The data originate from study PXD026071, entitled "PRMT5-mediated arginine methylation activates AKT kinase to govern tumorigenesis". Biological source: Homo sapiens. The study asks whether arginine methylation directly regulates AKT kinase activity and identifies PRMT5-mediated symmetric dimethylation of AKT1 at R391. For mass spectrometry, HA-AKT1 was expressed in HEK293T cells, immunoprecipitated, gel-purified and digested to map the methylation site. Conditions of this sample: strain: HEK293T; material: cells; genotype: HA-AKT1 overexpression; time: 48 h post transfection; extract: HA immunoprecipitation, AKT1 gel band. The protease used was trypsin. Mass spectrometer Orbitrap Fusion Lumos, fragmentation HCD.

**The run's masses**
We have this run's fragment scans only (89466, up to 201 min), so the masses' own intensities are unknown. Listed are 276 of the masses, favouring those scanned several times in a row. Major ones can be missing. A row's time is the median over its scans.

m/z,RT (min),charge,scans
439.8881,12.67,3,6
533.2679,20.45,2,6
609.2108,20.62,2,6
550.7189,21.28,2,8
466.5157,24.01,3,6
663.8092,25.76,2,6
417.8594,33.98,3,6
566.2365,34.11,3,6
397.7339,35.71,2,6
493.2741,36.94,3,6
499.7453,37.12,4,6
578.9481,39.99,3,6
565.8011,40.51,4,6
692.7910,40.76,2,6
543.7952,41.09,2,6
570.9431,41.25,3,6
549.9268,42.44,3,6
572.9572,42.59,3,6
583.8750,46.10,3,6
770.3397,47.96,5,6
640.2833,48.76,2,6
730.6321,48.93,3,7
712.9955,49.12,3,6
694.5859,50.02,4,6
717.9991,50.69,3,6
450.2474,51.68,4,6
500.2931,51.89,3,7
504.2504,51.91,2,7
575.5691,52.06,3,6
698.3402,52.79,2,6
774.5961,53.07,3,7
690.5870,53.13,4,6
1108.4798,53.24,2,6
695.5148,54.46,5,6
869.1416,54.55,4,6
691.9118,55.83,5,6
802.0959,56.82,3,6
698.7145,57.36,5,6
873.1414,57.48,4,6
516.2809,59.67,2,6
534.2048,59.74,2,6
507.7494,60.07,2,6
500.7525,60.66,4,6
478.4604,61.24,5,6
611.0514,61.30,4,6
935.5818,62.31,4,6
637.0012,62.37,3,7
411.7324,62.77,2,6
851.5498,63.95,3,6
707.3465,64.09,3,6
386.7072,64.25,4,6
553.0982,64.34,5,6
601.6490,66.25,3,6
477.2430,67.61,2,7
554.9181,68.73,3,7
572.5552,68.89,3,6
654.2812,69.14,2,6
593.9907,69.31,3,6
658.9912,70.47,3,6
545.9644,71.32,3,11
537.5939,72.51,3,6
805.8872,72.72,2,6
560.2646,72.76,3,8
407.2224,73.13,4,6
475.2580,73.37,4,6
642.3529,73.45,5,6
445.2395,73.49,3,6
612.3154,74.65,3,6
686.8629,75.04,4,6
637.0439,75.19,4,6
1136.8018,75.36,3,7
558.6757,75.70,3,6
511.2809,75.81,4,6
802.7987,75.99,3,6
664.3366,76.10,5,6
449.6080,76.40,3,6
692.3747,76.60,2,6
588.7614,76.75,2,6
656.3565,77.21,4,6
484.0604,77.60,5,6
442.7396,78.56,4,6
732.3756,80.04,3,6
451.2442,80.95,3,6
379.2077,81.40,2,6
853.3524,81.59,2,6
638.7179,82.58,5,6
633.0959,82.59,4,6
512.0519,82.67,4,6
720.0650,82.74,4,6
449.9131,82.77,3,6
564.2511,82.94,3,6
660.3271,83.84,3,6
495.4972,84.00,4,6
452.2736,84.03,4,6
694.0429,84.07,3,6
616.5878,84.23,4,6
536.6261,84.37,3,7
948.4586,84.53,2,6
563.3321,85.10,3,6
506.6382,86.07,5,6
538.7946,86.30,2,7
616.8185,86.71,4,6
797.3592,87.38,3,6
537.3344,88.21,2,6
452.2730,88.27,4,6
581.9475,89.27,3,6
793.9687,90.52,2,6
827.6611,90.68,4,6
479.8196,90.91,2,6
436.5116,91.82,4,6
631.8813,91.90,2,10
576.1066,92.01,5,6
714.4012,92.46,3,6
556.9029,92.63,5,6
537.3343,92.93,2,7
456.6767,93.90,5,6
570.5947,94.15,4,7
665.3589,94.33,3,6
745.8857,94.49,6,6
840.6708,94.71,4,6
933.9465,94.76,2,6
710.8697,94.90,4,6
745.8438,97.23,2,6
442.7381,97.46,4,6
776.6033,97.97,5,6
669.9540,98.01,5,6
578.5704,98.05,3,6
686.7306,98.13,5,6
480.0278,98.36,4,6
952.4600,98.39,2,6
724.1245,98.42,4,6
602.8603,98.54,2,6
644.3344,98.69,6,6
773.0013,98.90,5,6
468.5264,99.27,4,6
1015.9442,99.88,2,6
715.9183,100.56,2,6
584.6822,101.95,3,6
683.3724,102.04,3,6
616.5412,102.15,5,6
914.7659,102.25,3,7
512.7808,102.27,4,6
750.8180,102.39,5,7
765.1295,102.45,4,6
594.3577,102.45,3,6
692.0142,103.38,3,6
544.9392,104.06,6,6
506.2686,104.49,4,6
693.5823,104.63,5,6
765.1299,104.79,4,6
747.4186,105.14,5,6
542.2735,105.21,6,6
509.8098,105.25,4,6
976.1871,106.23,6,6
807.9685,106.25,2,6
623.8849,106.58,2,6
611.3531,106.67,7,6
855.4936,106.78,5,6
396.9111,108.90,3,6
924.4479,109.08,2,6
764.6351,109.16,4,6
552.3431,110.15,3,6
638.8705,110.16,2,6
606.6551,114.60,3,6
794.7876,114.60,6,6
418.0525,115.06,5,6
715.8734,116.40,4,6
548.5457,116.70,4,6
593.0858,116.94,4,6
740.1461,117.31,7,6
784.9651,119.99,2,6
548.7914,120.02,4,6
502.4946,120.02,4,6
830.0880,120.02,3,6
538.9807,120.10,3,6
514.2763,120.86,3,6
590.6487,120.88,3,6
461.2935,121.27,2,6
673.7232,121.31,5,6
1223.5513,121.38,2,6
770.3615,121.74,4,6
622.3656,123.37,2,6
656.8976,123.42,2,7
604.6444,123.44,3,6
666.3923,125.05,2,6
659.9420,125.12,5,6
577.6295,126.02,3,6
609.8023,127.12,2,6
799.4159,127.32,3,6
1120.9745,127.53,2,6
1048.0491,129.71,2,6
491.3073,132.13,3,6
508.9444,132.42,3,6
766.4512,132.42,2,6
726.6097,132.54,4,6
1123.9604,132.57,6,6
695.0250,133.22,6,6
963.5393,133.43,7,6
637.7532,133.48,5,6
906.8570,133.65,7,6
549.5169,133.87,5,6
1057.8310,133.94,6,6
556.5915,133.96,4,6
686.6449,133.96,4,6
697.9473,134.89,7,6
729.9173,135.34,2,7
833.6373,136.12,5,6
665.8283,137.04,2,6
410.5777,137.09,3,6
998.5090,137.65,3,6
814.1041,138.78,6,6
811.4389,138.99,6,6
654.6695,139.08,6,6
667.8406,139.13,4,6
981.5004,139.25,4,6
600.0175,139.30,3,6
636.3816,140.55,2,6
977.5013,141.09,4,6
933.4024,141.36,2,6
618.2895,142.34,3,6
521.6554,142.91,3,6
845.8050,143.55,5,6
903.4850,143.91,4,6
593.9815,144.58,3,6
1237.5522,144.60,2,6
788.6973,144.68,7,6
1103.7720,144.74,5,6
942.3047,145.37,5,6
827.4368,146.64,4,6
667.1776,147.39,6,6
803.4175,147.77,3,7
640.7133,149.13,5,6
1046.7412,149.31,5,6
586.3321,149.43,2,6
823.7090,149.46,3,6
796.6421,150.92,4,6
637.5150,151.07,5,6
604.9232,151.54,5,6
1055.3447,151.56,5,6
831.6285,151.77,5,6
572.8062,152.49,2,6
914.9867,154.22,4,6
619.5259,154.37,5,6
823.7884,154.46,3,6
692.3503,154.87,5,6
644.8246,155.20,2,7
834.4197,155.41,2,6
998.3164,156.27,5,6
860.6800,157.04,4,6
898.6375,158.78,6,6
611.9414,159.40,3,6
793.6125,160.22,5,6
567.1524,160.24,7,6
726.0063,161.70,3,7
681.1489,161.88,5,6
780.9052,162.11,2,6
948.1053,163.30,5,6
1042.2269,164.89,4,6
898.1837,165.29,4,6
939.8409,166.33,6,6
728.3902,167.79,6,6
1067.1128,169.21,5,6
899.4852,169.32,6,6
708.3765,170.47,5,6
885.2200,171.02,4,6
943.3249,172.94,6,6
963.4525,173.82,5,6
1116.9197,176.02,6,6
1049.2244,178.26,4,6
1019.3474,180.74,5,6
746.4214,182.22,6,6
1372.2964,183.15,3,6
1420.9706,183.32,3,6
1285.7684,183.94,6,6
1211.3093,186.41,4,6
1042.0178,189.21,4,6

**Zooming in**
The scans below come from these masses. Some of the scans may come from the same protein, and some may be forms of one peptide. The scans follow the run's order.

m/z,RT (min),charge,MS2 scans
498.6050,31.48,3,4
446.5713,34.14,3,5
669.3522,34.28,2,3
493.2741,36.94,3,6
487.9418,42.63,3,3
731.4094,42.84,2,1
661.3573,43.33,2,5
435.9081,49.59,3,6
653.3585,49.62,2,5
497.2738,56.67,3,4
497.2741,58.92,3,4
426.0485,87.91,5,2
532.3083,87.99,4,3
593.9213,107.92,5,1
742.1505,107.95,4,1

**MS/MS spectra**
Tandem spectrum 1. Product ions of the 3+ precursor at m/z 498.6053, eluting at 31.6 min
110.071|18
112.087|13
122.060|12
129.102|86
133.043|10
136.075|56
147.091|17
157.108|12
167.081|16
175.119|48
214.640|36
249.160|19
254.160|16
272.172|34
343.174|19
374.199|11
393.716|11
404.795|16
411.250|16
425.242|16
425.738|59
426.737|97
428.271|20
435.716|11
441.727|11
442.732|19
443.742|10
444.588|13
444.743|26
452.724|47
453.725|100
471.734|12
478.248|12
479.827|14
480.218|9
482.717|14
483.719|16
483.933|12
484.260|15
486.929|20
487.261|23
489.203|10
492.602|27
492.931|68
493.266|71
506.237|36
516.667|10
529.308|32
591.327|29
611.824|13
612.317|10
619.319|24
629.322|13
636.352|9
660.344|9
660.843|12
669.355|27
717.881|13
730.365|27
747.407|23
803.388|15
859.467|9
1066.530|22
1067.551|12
Annotated peaks: 175.119: y1 +R; 272.172: y2 +P; 428.271: y3 +R; 214.640: y3^2; 374.199: y5^2 +TW(diox); 669.355: y10^2; 343.174: b3 +RGE; 506.237: b4 +Y; 619.319: b5 +I; 747.407: b6 +K; 1066.530: b8 +TW(diox); 611.824: b9^2 +R; 660.344: b10^2 +P; 157.108: y1-H2O; 254.160: y2-H2O; 411.250: y3-NH3; 629.322: y4-NH3; 730.365: y5-NH3; 660.843: y10-NH3^2; 489.203: b4-NH3; 591.327: a5; 492.602: p-H2O^3; 492.931: p-NH3^3; 112.087: immonium R-NH3; 136.075: immonium Y; 493.266: p-NH3^3 iso1
Ranking:
1) RGEYIKTW(diox)RPR | fairly confident, 90%

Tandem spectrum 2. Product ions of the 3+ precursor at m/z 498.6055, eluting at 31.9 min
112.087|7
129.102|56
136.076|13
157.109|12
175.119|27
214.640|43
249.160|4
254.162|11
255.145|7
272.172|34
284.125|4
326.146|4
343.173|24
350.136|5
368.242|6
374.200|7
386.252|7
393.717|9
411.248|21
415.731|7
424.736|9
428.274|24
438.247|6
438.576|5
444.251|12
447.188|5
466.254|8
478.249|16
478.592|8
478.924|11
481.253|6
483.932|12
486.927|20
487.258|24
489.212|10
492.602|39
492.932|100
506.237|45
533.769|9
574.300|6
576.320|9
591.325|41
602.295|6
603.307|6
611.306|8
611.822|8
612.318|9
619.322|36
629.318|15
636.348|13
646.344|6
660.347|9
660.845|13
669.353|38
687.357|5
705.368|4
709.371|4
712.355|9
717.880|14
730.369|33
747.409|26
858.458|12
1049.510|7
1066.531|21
The same precursor as scan 1 and at about the same time. The peaks in common include that scan's b9^2, b10^2, y1, y2, y3, y3^2, y5^2 and y10^2.
Annotated peaks: 175.119: y1 +R; 272.172: y2 +P; 428.274: y3 +R; 214.640: y3^2; 646.344: y4 +W(diox); 374.200: y5^2 +T; 438.247: y6^2 +K; 576.320: y8^2 +YI; 669.353: y10^2 +GE; 343.173: b3 +RGE; 506.237: b4 +Y; 619.322: b5 +I; 747.409: b6 +K; 424.736: b7^2 +T; 1066.531: b8 +W(diox); 533.769: b8^2; 611.822: b9^2 +R; 660.347: b10^2 +P; 157.109: y1-H2O; 254.162: y2-H2O; 255.145: y2-NH3; 411.248: y3-NH3; 629.318: y4-NH3; 730.369: y5-NH3; 858.458: y6-NH3; 660.845: y10-NH3^2; 326.146: b3-NH3; 489.212: b4-NH3; 602.295: b5-NH3; 415.731: b7-H2O^2; 1049.510: b8-NH3; 603.307: b9-NH3^2; 591.325: a5; 492.602: p-H2O^3; 492.932: p-NH3^3; 350.136: int GEY; 112.087: immonium R-NH3; 136.076: immonium Y; 612.318: b9^2 iso1
Ranking:
1) RGEYIKTW(diox)RPR | fairly confident, 90%

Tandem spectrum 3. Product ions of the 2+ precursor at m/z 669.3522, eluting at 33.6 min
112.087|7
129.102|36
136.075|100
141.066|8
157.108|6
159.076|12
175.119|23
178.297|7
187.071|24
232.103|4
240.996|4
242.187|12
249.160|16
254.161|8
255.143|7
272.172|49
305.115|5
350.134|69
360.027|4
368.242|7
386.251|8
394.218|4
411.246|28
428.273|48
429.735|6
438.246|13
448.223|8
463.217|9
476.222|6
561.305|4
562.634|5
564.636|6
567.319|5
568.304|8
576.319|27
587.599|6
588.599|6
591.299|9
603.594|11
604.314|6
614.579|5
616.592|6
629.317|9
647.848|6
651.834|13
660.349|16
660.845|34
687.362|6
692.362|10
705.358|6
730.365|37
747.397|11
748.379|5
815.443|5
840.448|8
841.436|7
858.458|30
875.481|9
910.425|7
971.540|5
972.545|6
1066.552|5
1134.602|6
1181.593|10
Compared with scan 1, this peptide measures about 156.10 Da lighter. Shared peaks include that scan's y1, y2 and y3. Moved by the same mass: scan 1's b3 to 187.071 (b2 here), b4 to 350.134 (b3 here), b5 to 463.217 (b4 here), b8 to 910.425 (b7 here).
Annotated peaks: 175.119: y1 +R; 272.172: y2 +P; 428.273: y3 +R; 747.397: y5 +TW(diox); 875.481: y6 +K; 438.246: y6^2; 576.319: y8^2 +YI; 187.071: b2 +GE; 350.134: b3 +Y; 463.217: b4 +I; 692.362: b6 +KT; 910.425: b7 +W(diox); 157.108: y1-H2O; 254.161: y2-H2O; 255.143: y2-NH3; 411.246: y3-NH3; 629.317: y4-NH3; 730.365: y5-NH3; 858.458: y6-NH3; 429.735: y6-NH3^2; 971.540: y7-NH3; 1134.602: y8-NH3; 567.319: y8-H2O^2; 159.076: a2; 660.349: p-H2O^2; 660.845: p-NH3^2; 242.187: int IK; 476.222: int TW(diox)R; 561.305: int IKTW(diox); 112.087: immonium R-NH3; 136.075: immonium Y; 972.545: y7-NH3 iso1
Ranking:
1) GEYIKTW(diox)RPR | fairly confident, 90%

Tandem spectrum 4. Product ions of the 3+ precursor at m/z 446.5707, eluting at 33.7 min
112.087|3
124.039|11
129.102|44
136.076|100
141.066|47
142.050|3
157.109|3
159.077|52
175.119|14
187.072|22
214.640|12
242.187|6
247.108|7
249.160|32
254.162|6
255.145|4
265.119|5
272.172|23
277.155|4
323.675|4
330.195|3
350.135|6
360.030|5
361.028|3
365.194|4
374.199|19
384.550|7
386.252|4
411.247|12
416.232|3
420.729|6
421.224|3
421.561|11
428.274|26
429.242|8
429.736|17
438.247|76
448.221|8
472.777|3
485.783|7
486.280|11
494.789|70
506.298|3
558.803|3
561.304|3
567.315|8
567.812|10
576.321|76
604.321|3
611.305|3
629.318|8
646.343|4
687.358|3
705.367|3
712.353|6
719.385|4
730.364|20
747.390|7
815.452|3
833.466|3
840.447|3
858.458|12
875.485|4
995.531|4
The same neutral mass as scan 3, at another charge and at about the same time. Recurring here: that scan's b3, y1, y2, y3, y5, y6, y6^2 and y8^2.
Annotated peaks: 175.119: y1 +R; 272.172: y2 +P; 428.274: y3 +R; 214.640: y3^2; 646.343: y4 +W(diox); 323.675: y4^2; 747.390: y5 +T; 374.199: y5^2; 875.485: y6 +K; 438.247: y6^2; 494.789: y7^2 +I; 330.195: y7^3; 576.321: y8^2 +Y; 384.550: y8^3; 187.072: b2 +GE; 350.135: b3 +Y; 157.109: y1-H2O; 254.162: y2-H2O; 255.145: y2-NH3; 411.247: y3-NH3; 629.318: y4-NH3; 730.364: y5-NH3; 365.194: y5-H2O^2; 858.458: y6-NH3; 429.242: y6-H2O^2; 429.736: y6-NH3^2; 485.783: y7-H2O^2; 486.280: y7-NH3^2; 567.315: y8-H2O^2; 567.812: y8-NH3^2; 159.077: a2; 242.187: int IK; 249.160: int YI-CO; 277.155: int YI; 448.221: int KTW(diox); 506.298: int YIKT; 561.304: int IKTW(diox); 604.321: int KTW(diox)R; 112.087: immonium R-NH3; 136.076: immonium Y
Ranking:
1) GEYIKTW(diox)RPR | fairly confident, 90%

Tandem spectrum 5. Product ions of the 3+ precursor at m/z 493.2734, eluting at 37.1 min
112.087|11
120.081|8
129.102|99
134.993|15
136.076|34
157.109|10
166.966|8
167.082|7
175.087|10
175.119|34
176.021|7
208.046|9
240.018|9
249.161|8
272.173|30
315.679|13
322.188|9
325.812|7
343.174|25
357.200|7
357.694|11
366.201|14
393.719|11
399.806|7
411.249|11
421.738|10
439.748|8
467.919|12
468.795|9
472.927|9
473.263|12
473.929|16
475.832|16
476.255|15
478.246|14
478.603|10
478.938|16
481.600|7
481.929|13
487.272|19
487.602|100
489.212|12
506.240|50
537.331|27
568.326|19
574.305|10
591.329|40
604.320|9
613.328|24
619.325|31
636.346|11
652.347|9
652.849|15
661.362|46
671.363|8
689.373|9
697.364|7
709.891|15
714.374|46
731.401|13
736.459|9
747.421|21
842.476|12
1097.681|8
Relative to scan 1, this peptide measures about 16.00 Da lighter. The peaks in common include scan 1's b3, b4, b5, b6, y1 and y2. Moved by the same mass, divided by the ion's charge: that scan's b10^2 to 652.347, y5^2 to 366.201, y10^2 to 661.362.
Annotated peaks: 175.119: y1 +R; 272.173: y2 +P; 315.679: y4^2 +W(ox)R; 731.401: y5 +T; 366.201: y5^2; 568.326: y8^2 +YIK; 661.362: y10^2 +GE; 343.174: b3 +RGE; 506.240: b4 +Y; 619.325: b5 +I; 747.421: b6 +K; 652.347: b10^2; 157.109: y1-H2O; 411.249: y3-NH3; 613.328: y4-NH3; 714.374: y5-NH3; 357.200: y5-H2O^2; 357.694: y5-NH3^2; 842.476: y6-NH3; 421.738: y6-NH3^2; 652.849: y10-NH3^2; 489.212: b4-NH3; 478.246: a4; 591.329: a5; 487.272: p-H2O^3; 487.602: p-NH3^3; 112.087: immonium R-NH3; 136.076: immonium Y
Ranking:
1) RGEYIKTW(ox)RPR | leaning, 75%

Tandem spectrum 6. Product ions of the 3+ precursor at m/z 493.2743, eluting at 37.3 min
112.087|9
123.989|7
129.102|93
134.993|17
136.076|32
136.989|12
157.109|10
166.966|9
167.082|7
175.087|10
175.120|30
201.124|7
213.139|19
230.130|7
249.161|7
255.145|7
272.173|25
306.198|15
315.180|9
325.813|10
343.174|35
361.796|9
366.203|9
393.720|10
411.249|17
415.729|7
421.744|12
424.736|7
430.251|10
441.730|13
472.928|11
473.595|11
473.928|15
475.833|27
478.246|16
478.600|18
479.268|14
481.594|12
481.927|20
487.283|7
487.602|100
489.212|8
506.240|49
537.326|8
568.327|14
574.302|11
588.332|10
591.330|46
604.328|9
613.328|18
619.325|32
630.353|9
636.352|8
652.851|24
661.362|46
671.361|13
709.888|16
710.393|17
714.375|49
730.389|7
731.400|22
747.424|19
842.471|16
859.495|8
Compared with scan 1, this peptide measures about 15.99 Da lighter. Shared peaks include scan 1's b3, b4, b5, b6, y1 and y2. Moved by the same mass, divided by the ion's charge: that scan's y5^2 to 366.203, y10^2 to 661.362.
Annotated peaks: 175.120: y1 +R; 272.173: y2 +P; 630.353: y4 +W(ox)R; 731.400: y5 +T; 366.203: y5^2; 859.495: y6 +K; 430.251: y6^2; 568.327: y8^2 +YI; 661.362: y10^2 +GE; 343.174: b3 +RGE; 506.240: b4 +Y; 619.325: b5 +I; 747.424: b6 +K; 424.736: b7^2 +T; 157.109: y1-H2O; 255.145: y2-NH3; 411.249: y3-NH3; 613.328: y4-NH3; 714.375: y5-NH3; 842.471: y6-NH3; 421.744: y6-NH3^2; 652.851: y10-NH3^2; 489.212: b4-NH3; 730.389: b6-NH3; 415.729: b7-H2O^2; 315.180: a3; 478.246: a4; 591.330: a5; 487.602: p-NH3^3; 588.332: int KTW(ox)R; 112.087: immonium R-NH3; 136.076: immonium Y
Ranking:
1) RGEYIKTW(ox)RPR | leaning, 75%

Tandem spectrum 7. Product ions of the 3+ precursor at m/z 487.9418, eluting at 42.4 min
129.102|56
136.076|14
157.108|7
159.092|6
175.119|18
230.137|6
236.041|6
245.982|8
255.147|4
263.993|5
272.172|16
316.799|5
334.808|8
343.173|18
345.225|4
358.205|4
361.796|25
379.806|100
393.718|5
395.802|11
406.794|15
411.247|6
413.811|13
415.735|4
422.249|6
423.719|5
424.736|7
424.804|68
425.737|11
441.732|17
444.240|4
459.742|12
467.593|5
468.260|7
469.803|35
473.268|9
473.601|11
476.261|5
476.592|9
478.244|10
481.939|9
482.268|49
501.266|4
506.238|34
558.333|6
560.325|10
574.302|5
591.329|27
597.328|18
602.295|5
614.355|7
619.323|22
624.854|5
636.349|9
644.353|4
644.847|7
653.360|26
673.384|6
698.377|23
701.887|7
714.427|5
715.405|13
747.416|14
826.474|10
Relative to scan 1, the neutral mass is about 31.99 Da lighter. Recurring here: that scan's b3, b4, b5, b6, y1 and y2. Shifted by that mass, divided by the ion's charge: that scan's b10^2 to 644.353, y5^2 to 358.205, y10^2 to 653.360.
Annotated peaks: 175.119: y1 +R; 272.172: y2 +P; 614.355: y4 +WR; 715.405: y5 +T; 358.205: y5^2; 422.249: y6^2 +K; 560.325: y8^2 +YI; 624.854: y9^2 +E; 653.360: y10^2 +G; 343.173: b3 +RGE; 506.238: b4 +Y; 619.323: b5 +I; 747.416: b6 +K; 424.736: b7^2 +T; 644.353: b10^2 +WRP; 157.108: y1-H2O; 255.147: y2-NH3; 411.247: y3-NH3; 597.328: y4-NH3; 698.377: y5-NH3; 826.474: y6-NH3; 644.847: y10-NH3^2; 602.295: b5-NH3; 415.735: b7-H2O^2; 478.244: a4; 591.329: a5; 481.939: p-H2O^3; 482.268: p-NH3^3; 444.240: int TWR; 136.076: immonium Y; 159.092: immonium W
Ranking:
1) RGEYIKTWRPR | confident, 99%

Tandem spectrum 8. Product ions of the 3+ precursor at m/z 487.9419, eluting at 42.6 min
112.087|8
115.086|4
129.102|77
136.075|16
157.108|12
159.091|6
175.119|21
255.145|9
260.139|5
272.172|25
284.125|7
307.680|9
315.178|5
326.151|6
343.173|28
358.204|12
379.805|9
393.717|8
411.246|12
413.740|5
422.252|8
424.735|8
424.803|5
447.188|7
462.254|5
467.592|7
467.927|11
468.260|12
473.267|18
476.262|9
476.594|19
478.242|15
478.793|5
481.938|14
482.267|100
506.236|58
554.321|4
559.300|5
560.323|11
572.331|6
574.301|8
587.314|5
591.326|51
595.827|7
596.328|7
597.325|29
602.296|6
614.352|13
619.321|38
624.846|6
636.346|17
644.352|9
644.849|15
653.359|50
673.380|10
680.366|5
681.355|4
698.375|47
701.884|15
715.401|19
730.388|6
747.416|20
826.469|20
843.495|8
Same precursor as scan 7 and at about the same time. Recurring here: that scan's y2, y4, y5, y5^2, y6^2, y8^2, y9^2 and y10^2.
Annotated peaks: 175.119: y1 +R; 272.172: y2 +P; 614.352: y4 +WR; 307.680: y4^2; 715.401: y5 +T; 358.204: y5^2; 843.495: y6 +K; 422.252: y6^2; 478.793: y7^2 +I; 560.323: y8^2 +Y; 624.846: y9^2 +E; 653.359: y10^2 +G; 343.173: b3 +RGE; 506.236: b4 +Y; 619.321: b5 +I; 747.416: b6 +K; 424.735: b7^2 +T; 595.827: b9^2 +WR; 644.352: b10^2 +P; 157.108: y1-H2O; 255.145: y2-NH3; 411.246: y3-NH3; 597.325: y4-NH3; 698.375: y5-NH3; 826.469: y6-NH3; 413.740: y6-NH3^2; 644.849: y10-NH3^2; 602.296: b5-NH3; 730.388: b6-NH3; 587.314: b9-NH3^2; 315.178: a3; 478.242: a4; 591.326: a5; 481.938: p-H2O^3; 482.267: p-NH3^3; 572.331: int KTWR; 112.087: immonium R-NH3; 136.075: immonium Y; 159.091: immonium W; 596.328: b9^2 iso1
Ranking:
1) RGEYIKTWRPR | confident, 99%

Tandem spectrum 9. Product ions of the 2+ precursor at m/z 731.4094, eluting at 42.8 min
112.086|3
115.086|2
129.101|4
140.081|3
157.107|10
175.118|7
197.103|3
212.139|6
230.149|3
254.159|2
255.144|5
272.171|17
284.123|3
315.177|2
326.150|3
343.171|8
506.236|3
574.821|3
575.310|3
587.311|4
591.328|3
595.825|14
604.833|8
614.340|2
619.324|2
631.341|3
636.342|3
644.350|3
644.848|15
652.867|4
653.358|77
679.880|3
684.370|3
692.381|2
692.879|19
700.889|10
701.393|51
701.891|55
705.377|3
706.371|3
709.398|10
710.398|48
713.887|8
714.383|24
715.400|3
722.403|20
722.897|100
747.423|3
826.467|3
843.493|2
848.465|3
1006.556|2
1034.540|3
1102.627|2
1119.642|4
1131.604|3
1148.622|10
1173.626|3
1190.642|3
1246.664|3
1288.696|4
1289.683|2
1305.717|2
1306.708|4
The same neutral mass as scan 8, at another charge and at about the same time. Recurring here: scan 8's b6, b9^2, b10^2, y1, y2, y5, y6 and y10^2.
Annotated peaks: 175.118: y1 +R; 272.171: y2 +P; 715.400: y5 +TWR; 843.493: y6 +K; 1119.642: y8 +YI; 1305.717: y10 +GE; 653.358: y10^2; 343.171: b3 +RGE; 506.236: b4 +Y; 619.324: b5 +I; 747.423: b6 +K; 848.465: b7 +T; 1034.540: b8 +W; 1190.642: b9 +R; 595.825: b9^2; 644.350: b10^2 +P; 157.107: y1-H2O; 254.159: y2-H2O; 255.144: y2-NH3; 826.467: y6-NH3; 1102.627: y8-NH3; 1288.696: y10-NH3; 644.848: y10-NH3^2; 197.103: b2-NH3; 326.150: b3-NH3; 1173.626: b9-NH3; 587.311: b9-NH3^2; 315.177: a3; 591.328: a5; 722.403: p-H2O^2; 722.897: p-NH3^2; 212.139: int KT-H2O; 230.149: int KT; 112.086: immonium R-NH3
Ranking:
1) RGEYIKTWRPR | confident, 99%

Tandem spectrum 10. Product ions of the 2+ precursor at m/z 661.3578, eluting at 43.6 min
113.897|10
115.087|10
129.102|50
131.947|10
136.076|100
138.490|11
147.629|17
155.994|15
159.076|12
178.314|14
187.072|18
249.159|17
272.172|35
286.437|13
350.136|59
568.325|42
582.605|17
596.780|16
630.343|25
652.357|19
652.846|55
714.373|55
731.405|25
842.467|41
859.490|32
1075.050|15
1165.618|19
Compared with scan 3, the neutral mass is about 15.99 Da lighter. Shared peaks include scan 3's b2, b3 and y2. Shifted by that mass, divided by the ion's charge: that scan's y5 to 731.405, y6 to 859.490, y8^2 to 568.325.
Annotated peaks: 272.172: y2 +PR; 630.343: y4 +W(ox)R; 731.405: y5 +T; 859.490: y6 +K; 568.325: y8^2 +YI; 187.072: b2 +GE; 350.136: b3 +Y; 714.373: y5-NH3; 842.467: y6-NH3; 159.076: a2; 652.357: p-H2O^2; 652.846: p-NH3^2; 136.076: immonium Y
Ranking:
1) GEYIKTW(ox)RPR | leaning, 70%

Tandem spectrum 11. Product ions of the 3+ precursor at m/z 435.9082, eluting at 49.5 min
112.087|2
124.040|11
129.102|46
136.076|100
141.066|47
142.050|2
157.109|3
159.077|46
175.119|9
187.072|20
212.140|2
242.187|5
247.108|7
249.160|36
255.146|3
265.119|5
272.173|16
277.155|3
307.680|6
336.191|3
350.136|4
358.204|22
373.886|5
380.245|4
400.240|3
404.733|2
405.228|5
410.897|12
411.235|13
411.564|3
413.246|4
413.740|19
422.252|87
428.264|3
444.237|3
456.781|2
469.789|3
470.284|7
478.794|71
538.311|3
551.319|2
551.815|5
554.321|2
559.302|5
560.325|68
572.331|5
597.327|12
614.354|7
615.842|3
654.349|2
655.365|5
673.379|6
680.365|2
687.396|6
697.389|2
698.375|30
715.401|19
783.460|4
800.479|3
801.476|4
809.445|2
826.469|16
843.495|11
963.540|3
Against scan 3, the neutral mass is about 31.99 Da lighter. The peaks in common include scan 3's b2, b3, y1 and y2. Shifted by that mass, divided by the ion's charge: scan 3's y5 to 715.401, y6 to 843.495, y6^2 to 422.252, y8^2 to 560.325.
Annotated peaks: 175.119: y1 +R; 272.173: y2 +P; 614.354: y4 +WR; 307.680: y4^2; 715.401: y5 +T; 358.204: y5^2; 843.495: y6 +K; 422.252: y6^2; 478.794: y7^2 +I; 560.325: y8^2 +Y; 373.886: y8^3; 187.072: b2 +GE; 350.136: b3 +Y; 157.109: y1-H2O; 255.146: y2-NH3; 597.327: y4-NH3; 697.389: y5-H2O; 698.375: y5-NH3; 826.469: y6-NH3; 413.246: y6-H2O^2; 413.740: y6-NH3^2; 469.789: y7-H2O^2; 470.284: y7-NH3^2; 551.319: y8-H2O^2; 551.815: y8-NH3^2; 615.842: y9-H2O^2; 159.077: a2; 242.187: int IK; 249.160: int YI-CO; 277.155: int YI; 444.237: int TWR; 572.331: int KTWR; 112.087: immonium R-NH3; 136.076: immonium Y
Ranking:
1) GEYIKTWRPR | confident, 99%

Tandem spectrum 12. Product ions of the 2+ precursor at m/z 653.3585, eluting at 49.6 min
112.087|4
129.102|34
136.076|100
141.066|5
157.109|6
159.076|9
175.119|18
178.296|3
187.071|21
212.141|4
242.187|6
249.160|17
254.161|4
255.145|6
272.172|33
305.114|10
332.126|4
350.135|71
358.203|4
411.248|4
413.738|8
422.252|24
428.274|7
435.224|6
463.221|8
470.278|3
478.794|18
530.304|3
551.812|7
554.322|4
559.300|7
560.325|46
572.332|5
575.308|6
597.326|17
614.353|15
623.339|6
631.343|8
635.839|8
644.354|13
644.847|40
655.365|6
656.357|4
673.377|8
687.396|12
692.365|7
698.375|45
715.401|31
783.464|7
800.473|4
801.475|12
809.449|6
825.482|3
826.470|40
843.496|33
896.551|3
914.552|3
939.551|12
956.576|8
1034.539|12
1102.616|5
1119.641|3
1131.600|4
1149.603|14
Same neutral mass as scan 11, in a different charge state and at about the same time. The peaks in common include that scan's y2, y4, y5, y5^2, y6, y6^2, y7^2 and y8^2.
Annotated peaks: 175.119: y1 +R; 272.172: y2 +P; 428.274: y3 +R; 614.353: y4 +W; 715.401: y5 +T; 358.203: y5^2; 843.496: y6 +K; 422.252: y6^2; 956.576: y7 +I; 478.794: y7^2; 1119.641: y8 +Y; 560.325: y8^2; 187.071: b2 +GE; 350.135: b3 +Y; 463.221: b4 +I; 692.365: b6 +KT; 1034.539: b8 +WR; 1131.600: b9 +P; 157.109: y1-H2O; 254.161: y2-H2O; 255.145: y2-NH3; 411.248: y3-NH3; 597.326: y4-NH3; 698.375: y5-NH3; 825.482: y6-H2O; 826.470: y6-NH3; 413.738: y6-NH3^2; 939.551: y7-NH3; 470.278: y7-NH3^2; 1102.616: y8-NH3; 551.812: y8-NH3^2; 332.126: b3-H2O; 159.076: a2; 435.224: a4; 644.354: p-H2O^2; 644.847: p-NH3^2; 242.187: int IK; 572.332: int KTWR; 112.087: immonium R-NH3; 136.076: immonium Y
Ranking:
1) GEYIKTWRPR | confident, 99%

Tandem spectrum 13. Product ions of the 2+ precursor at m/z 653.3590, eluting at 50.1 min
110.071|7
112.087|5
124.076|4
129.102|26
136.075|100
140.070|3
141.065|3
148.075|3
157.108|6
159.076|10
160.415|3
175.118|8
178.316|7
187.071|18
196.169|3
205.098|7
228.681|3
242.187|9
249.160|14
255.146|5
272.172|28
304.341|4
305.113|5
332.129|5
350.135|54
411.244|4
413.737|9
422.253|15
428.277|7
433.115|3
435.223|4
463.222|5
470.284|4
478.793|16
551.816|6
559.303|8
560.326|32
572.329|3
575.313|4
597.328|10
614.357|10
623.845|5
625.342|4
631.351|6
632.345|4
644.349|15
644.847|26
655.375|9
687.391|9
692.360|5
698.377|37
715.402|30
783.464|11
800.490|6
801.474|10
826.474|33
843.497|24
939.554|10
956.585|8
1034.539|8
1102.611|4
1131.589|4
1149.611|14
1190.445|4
Same neutral mass as scan 11, in a different charge state. The peaks in common include that scan's y1, y2, y4, y5, y6, y6^2, y7^2 and y8^2.
Annotated peaks: 175.118: y1 +R; 272.172: y2 +P; 428.277: y3 +R; 614.357: y4 +W; 715.402: y5 +T; 843.497: y6 +K; 422.253: y6^2; 956.585: y7 +I; 478.793: y7^2; 560.326: y8^2 +Y; 187.071: b2 +GE; 350.135: b3 +Y; 463.222: b4 +I; 692.360: b6 +KT; 1034.539: b8 +WR; 1131.589: b9 +P; 157.108: y1-H2O; 255.146: y2-NH3; 411.244: y3-NH3; 597.328: y4-NH3; 698.377: y5-NH3; 826.474: y6-NH3; 413.737: y6-NH3^2; 939.554: y7-NH3; 470.284: y7-NH3^2; 1102.611: y8-NH3; 551.816: y8-NH3^2; 332.129: b3-H2O; 159.076: a2; 435.223: a4; 644.349: p-H2O^2; 644.847: p-NH3^2; 242.187: int IK; 572.329: int KTWR; 112.087: immonium R-NH3; 136.075: immonium Y
Ranking:
1) GEYIKTWRPR | confident, 99%

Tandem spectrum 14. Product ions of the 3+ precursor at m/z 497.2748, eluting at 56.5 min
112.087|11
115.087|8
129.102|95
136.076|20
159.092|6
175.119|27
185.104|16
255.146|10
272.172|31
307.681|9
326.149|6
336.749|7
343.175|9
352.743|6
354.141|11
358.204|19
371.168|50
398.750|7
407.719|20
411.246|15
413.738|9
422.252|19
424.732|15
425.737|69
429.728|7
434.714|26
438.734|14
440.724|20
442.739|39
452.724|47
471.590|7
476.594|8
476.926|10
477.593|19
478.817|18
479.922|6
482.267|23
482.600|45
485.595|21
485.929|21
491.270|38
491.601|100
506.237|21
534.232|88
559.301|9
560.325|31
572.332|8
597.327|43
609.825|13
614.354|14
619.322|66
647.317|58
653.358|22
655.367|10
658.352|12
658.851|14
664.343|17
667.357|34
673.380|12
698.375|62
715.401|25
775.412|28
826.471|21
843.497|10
Relative to scan 9, this peptide measures about 28.00 Da heavier. Shared peaks include that scan's y1, y2, y5, y6 and y10^2. Shifted by that mass, divided by the ion's charge: scan 9's b3 to 371.168, b4 to 534.232, b5 to 647.317, b6 to 775.412, b9^2 to 609.825.
Annotated peaks: 175.119: y1 +R; 272.172: y2 +P; 614.354: y4 +WR; 307.681: y4^2; 715.401: y5 +T; 358.204: y5^2; 843.497: y6 +K; 422.252: y6^2; 560.325: y8^2 +YI; 653.358: y10^2 +GE; 185.104: b1 +(fo)-R; 371.168: b3 +GE; 534.232: b4 +Y; 647.317: b5 +I; 775.412: b6 +K; 438.734: b7^2 +T; 609.825: b9^2 +WR; 658.352: b10^2 +P; 255.146: y2-NH3; 411.246: y3-NH3; 597.327: y4-NH3; 698.375: y5-NH3; 826.471: y6-NH3; 413.738: y6-NH3^2; 354.141: b3-NH3; 429.728: b7-H2O^2; 343.175: a3; 506.237: a4; 619.322: a5; 491.270: p-H2O^3; 491.601: p-NH3^3; 572.332: int KTWR; 112.087: immonium R-NH3; 136.076: immonium Y; 159.092: immonium W; 658.851: b10^2 iso1
Ranking:
1) (fo)-RGEYIKTWRPR | fairly confident, 85%

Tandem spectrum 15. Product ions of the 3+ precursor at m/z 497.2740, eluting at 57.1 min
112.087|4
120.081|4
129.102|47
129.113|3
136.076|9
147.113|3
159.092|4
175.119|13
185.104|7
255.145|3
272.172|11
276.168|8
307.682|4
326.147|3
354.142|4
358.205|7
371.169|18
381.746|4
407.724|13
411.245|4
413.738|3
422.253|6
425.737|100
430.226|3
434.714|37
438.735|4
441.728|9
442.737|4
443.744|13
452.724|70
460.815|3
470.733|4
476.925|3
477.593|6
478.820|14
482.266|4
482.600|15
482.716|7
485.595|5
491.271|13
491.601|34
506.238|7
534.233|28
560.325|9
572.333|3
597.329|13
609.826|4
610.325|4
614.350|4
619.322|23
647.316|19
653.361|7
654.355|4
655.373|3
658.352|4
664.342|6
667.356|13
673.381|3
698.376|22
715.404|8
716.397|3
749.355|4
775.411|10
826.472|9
Same precursor as scan 14. The peaks in common include scan 14's y2, y4, y4^2, y5, y5^2, y6^2, y8^2 and y10^2.
Annotated peaks: 175.119: y1 +R; 272.172: y2 +P; 614.350: y4 +WR; 307.682: y4^2; 715.404: y5 +T; 358.205: y5^2; 422.253: y6^2 +K; 560.325: y8^2 +YI; 653.361: y10^2 +GE; 185.104: b1 +(fo)-R; 371.169: b3 +GE; 534.233: b4 +Y; 647.316: b5 +I; 775.411: b6 +K; 438.735: b7^2 +T; 609.826: b9^2 +WR; 658.352: b10^2 +P; 255.145: y2-NH3; 411.245: y3-NH3; 597.329: y4-NH3; 698.376: y5-NH3; 826.472: y6-NH3; 413.738: y6-NH3^2; 354.142: b3-NH3; 430.226: b7-NH3^2; 506.238: a4; 619.322: a5; 491.271: p-H2O^3; 491.601: p-NH3^3; 572.333: int KTWR; 112.087: immonium R-NH3; 129.113: immonium R; 136.076: immonium Y; 159.092: immonium W; 610.325: b9^2 iso1
Ranking:
1) (fo)-RGEYIKTWRPR | fairly confident, 85%

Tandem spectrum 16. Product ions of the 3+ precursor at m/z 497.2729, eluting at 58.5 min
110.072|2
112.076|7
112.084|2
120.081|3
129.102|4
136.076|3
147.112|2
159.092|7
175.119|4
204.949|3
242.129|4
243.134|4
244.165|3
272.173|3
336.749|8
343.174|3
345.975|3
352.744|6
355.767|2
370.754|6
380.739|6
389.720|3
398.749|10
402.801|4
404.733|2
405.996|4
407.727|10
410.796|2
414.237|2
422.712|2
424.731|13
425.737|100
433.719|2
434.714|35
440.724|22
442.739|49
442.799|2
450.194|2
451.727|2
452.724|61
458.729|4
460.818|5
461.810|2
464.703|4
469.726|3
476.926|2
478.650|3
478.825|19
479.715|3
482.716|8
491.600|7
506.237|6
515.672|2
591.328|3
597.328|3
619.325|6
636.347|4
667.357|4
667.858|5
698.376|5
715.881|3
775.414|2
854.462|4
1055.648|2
Annotated peaks: 175.119: y1 +R; 272.173: y2 +P; 667.357: y10^2; 343.174: b3 +RGE; 506.237: b4 +Y; 619.325: b5 +I; 775.414: b6 +K(fo); 597.328: y4-NH3; 698.376: y5-NH3; 854.462: y6-NH3; 591.328: a5; 491.600: p-NH3^3; 136.076: immonium Y; 159.092: immonium W; 667.858: y10^2 iso1
Ranking:
1) RGEYIK(fo)TWRPR | tentative, 40%

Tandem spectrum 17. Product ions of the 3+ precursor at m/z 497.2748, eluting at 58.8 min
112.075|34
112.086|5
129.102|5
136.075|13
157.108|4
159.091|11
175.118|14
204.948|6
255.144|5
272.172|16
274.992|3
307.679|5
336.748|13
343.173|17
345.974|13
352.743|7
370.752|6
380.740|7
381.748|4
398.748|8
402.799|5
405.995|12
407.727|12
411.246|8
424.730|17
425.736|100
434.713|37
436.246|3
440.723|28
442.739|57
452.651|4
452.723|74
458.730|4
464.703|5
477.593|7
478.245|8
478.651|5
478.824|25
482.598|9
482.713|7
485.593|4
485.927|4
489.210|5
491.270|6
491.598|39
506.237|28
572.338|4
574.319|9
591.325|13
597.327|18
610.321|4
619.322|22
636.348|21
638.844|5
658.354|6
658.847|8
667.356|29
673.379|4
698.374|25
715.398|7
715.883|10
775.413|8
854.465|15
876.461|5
The same precursor as scan 14, but 2 min later. A modification may sit on another residue here, which would move the fragments between the two sites. Shared peaks include that scan's b6, b10^2, y1, y2, y4^2 and y5.
Annotated peaks: 175.118: y1 +R; 272.172: y2 +P; 307.679: y4^2 +WR; 715.398: y5 +T; 436.246: y6^2 +K(fo); 574.319: y8^2 +YI; 638.844: y9^2 +E; 667.356: y10^2 +G; 343.173: b3 +RGE; 506.237: b4 +Y; 619.322: b5 +I; 775.413: b6 +K(fo); 876.461: b7 +T; 658.354: b10^2 +WRP; 157.108: y1-H2O; 255.144: y2-NH3; 411.246: y3-NH3; 597.327: y4-NH3; 698.374: y5-NH3; 854.465: y6-NH3; 658.847: y10-NH3^2; 489.210: b4-NH3; 478.245: a4; 591.325: a5; 491.270: p-H2O^3; 491.598: p-NH3^3; 112.086: immonium R-NH3; 136.075: immonium Y; 159.091: immonium W
Ranking:
1) RGEYIK(fo)TWRPR | fairly confident, 90%

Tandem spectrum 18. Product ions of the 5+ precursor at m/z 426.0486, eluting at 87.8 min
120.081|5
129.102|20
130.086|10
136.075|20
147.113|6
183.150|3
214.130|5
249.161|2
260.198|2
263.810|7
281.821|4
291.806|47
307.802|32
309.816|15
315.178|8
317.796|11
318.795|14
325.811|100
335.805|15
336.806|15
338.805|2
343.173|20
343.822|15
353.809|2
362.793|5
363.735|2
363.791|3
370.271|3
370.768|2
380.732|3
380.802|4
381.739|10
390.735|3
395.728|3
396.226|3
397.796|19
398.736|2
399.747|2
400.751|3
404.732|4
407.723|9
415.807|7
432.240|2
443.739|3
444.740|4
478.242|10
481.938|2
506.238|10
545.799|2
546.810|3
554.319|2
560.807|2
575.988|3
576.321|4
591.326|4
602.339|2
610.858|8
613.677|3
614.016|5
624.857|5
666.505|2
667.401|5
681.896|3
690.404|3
Compared with scan 8, this peptide measures about 664.40 Da heavier. Recurring here: that scan's b3 and b4. Moved by the same mass, divided by the ion's charge: that scan's y5^2 to 690.404 (y10^2 here).
Annotated peaks: 147.113: y1 +K; 260.198: y2 +L; 690.404: y10^2; 214.130: b2 +RG; 343.173: b3 +E; 506.238: b4 +Y; 481.938: b11^3; 129.102: y1-H2O; 130.086: y1-NH3; 681.896: y10-NH3^2; 315.178: a3; 478.242: a4; 120.081: immonium F; 136.075: immonium Y
Ranking:
1) RGEYIKTWRPRYFLLK | fairly confident, 90%

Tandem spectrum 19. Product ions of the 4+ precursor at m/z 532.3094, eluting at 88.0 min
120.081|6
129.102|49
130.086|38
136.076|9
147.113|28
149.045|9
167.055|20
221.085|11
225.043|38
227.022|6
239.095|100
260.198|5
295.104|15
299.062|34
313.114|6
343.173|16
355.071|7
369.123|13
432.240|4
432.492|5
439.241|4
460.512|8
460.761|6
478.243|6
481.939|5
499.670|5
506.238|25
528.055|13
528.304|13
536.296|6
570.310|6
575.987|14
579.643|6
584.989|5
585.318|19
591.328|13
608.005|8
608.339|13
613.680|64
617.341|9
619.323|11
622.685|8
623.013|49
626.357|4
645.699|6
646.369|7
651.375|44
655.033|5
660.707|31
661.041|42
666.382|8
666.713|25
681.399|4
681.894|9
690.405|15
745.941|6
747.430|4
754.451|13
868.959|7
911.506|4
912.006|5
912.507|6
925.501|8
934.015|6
Same neutral mass as scan 18, in a different charge state and at about the same time. Recurring here: that scan's b3, b4, b11^3, y1, y2 and y10^2.
Annotated peaks: 147.113: y1 +K; 260.198: y2 +L; 690.405: y10^2; 754.451: y11^2 +K; 343.173: b3 +RGE; 506.238: b4 +Y; 619.323: b5 +I; 481.939: b11^3; 536.296: b12^3 +Y; 585.318: b13^3 +F; 934.015: b14^2 +L; 623.013: b14^3; 660.707: b15^3 +L; 129.102: y1-H2O; 130.086: y1-NH3; 681.399: y10-H2O^2; 681.894: y10-NH3^2; 745.941: y11-NH3^2; 868.959: b13-NH3^2; 925.501: b14-NH3^2; 478.243: a4; 591.328: a5; 528.055: p-NH3^4; 120.081: immonium F; 136.076: immonium Y; 528.304: p-NH3^4 iso1; 661.041: b15^3 iso1
Ranking:
1) RGEYIKTWRPRYFLLK | confident, 99%

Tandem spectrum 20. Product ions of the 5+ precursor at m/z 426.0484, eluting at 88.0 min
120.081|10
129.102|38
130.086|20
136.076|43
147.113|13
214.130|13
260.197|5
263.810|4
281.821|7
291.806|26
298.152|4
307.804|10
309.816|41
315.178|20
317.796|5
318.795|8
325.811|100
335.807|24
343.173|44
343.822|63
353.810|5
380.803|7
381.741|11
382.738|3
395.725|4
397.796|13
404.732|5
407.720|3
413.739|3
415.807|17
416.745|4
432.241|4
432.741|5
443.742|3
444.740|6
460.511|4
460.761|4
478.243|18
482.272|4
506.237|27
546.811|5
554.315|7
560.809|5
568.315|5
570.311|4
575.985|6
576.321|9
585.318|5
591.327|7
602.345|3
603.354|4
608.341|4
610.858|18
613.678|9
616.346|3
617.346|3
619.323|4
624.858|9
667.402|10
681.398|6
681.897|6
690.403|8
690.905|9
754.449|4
The same precursor as scan 18 and at about the same time. Shared peaks include scan 18's b2, b3, b4, y1, y2 and y10^2.
Annotated peaks: 147.113: y1 +K; 260.197: y2 +L; 690.403: y10^2; 754.449: y11^2 +K; 214.130: b2 +RG; 343.173: b3 +E; 506.237: b4 +Y; 619.323: b5 +I; 585.318: b13^3; 129.102: y1-H2O; 130.086: y1-NH3; 681.398: y10-H2O^2; 315.178: a3; 478.243: a4; 591.327: a5; 120.081: immonium F; 136.076: immonium Y; 681.897: y10-H2O^2 iso1; 690.905: y10^2 iso1
Ranking:
1) RGEYIKTWRPRYFLLK | confident, 99%

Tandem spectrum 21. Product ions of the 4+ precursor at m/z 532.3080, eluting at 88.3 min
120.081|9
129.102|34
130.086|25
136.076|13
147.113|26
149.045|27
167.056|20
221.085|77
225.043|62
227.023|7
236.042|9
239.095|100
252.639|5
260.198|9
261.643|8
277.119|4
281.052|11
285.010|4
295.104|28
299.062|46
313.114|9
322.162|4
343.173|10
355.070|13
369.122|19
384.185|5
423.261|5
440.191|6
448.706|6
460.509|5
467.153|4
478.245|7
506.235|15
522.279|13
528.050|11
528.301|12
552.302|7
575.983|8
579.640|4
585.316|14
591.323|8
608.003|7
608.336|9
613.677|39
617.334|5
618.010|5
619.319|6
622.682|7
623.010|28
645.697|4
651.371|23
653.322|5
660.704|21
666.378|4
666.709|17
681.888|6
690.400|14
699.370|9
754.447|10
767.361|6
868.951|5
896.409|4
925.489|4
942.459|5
The same neutral mass as scan 20, in a different charge state and at about the same time. Shared peaks include scan 20's b3, b4, b5, b13^3, y1, y2, y10^2 and y11^2.
Annotated peaks: 147.113: y1 +K; 260.198: y2 +L; 690.400: y10^2; 754.447: y11^2 +K; 343.173: b3 +RGE; 506.235: b4 +Y; 619.319: b5 +I; 585.316: b13^3; 623.010: b14^3 +L; 660.704: b15^3 +L; 129.102: y1-H2O; 130.086: y1-NH3; 681.888: y10-NH3^2; 868.951: b13-NH3^2; 925.489: b14-NH3^2; 591.323: a5; 528.050: p-NH3^4; 120.081: immonium F; 136.076: immonium Y; 528.301: p-NH3^4 iso1
Ranking:
1) RGEYIKTWRPRYFLLK | fairly confident, 90%

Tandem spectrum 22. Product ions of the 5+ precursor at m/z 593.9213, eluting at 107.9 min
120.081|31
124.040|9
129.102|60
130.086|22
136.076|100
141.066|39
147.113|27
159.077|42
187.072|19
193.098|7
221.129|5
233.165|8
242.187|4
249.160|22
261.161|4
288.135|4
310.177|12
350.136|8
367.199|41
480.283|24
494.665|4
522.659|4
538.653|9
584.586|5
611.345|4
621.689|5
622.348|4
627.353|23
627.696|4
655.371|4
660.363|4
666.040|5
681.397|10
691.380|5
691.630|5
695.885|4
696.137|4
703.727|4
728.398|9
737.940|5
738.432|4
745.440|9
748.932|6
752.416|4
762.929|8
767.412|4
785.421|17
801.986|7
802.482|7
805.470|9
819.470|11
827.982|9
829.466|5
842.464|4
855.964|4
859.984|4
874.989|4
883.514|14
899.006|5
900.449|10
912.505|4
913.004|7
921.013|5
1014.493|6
Annotated peaks: 147.113: y1 +K; 310.177: y2 +Y; 367.199: y3 +G; 480.283: y4 +I; 627.353: y5 +F; 728.398: y6 +T; 785.421: y7 +G; 900.449: y8 +D; 1014.493: y9 +N; 187.072: b2 +GE; 350.136: b3 +Y; 855.964: b13^2; 912.505: b14^2 +L; 129.102: y1-H2O; 130.086: y1-NH3; 767.412: y7-H2O; 159.077: a2; 233.165: int FL-CO; 242.187: int IK; 261.161: int FL; 288.135: int TW; 120.081: immonium F; 136.076: immonium Y; 913.004: b14^2 iso1
Ranking:
1) GEYIKTWRPRYFLLKNDGTFIGYK | confident, 99%

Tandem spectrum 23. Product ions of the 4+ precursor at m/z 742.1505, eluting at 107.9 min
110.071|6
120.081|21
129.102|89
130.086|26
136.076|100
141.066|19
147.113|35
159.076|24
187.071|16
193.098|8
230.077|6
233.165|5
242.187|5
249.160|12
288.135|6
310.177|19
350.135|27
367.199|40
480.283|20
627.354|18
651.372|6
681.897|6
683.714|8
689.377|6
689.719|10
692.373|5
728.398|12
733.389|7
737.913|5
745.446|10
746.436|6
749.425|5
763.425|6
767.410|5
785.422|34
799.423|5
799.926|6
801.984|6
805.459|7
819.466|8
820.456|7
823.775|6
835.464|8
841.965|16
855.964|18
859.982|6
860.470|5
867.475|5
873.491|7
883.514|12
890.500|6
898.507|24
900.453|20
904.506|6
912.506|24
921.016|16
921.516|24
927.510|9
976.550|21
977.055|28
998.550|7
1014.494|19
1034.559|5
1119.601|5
The same neutral mass as scan 22, at another charge and at about the same time. Recurring here: scan 22's y2, y3, y4, y5, y6, y7, y8 and y9.
Annotated peaks: 147.113: y1 +K; 310.177: y2 +Y; 367.199: y3 +G; 480.283: y4 +I; 627.354: y5 +F; 728.398: y6 +T; 785.422: y7 +G; 900.453: y8 +D; 1014.494: y9 +N; 187.071: b2 +GE; 350.135: b3 +Y; 692.373: b6 +IKT; 1034.559: b8 +WR; 799.423: b12^2; 855.964: b13^2 +L; 912.506: b14^2 +L; 976.550: b15^2 +K; 651.372: b15^3; 689.377: b16^3 +N; 1119.601: b18^2 +DG; 129.102: y1-H2O; 130.086: y1-NH3; 767.410: y7-H2O; 159.076: a2; 230.077: int ND; 242.187: int IK; 288.135: int TW; 120.081: immonium F; 136.076: immonium Y; 799.926: b12^2 iso1; 977.055: b15^2 iso1
Ranking:
1) GEYIKTWRPRYFLLKNDGTFIGYK | confident, 99%

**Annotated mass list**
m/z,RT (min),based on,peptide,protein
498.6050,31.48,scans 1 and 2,RGEYIKTW(diox)RPR,AKT1 (or a close relative)
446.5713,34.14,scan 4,GEYIKTW(diox)RPR,AKT1 (or a close relative)
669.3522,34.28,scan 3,GEYIKTW(diox)RPR,AKT1 (or a close relative)
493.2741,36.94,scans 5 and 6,RGEYIKTW(ox)RPR (uncertain),"AKT1 (or a close relative), if the peptide is right"
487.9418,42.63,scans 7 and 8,RGEYIKTWRPR,AKT1 (or a close relative)
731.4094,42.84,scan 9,RGEYIKTWRPR,AKT1 (or a close relative)
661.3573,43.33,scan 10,GEYIKTW(ox)RPR (uncertain),"AKT1 (or a close relative), if the peptide is right"
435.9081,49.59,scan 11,GEYIKTWRPR,AKT1 (or a close relative)
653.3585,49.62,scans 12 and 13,GEYIKTWRPR,AKT1 (or a close relative)
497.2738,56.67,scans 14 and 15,(fo)-RGEYIKTWRPR,AKT1 (or a close relative)
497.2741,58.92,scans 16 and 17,RGEYIK(fo)TWRPR,AKT1 (or a close relative)
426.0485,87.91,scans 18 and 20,RGEYIKTWRPRYFLLK,AKT1 (or a close relative)
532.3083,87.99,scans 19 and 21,RGEYIKTWRPRYFLLK,AKT1 (or a close relative)
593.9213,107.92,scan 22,GEYIKTWRPRYFLLKNDGTFIGYK,AKT1
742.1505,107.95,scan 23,GEYIKTWRPRYFLLKNDGTFIGYK,AKT1

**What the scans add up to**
- Scans 1, 2, 3, 4, 7, 8, 9, 11, 12, 13, 14, 15, 17, 18, 19, 20, 21, 22 and 23: 4 peptides of RAC-alpha serine/threonine-protein kinase (AKT1, P31749). These scans cover residues 15-39 of its 480 residues. 3 of the peptides could also come from a close relative. Scans 5, 6, 10 and 16 may belong here too.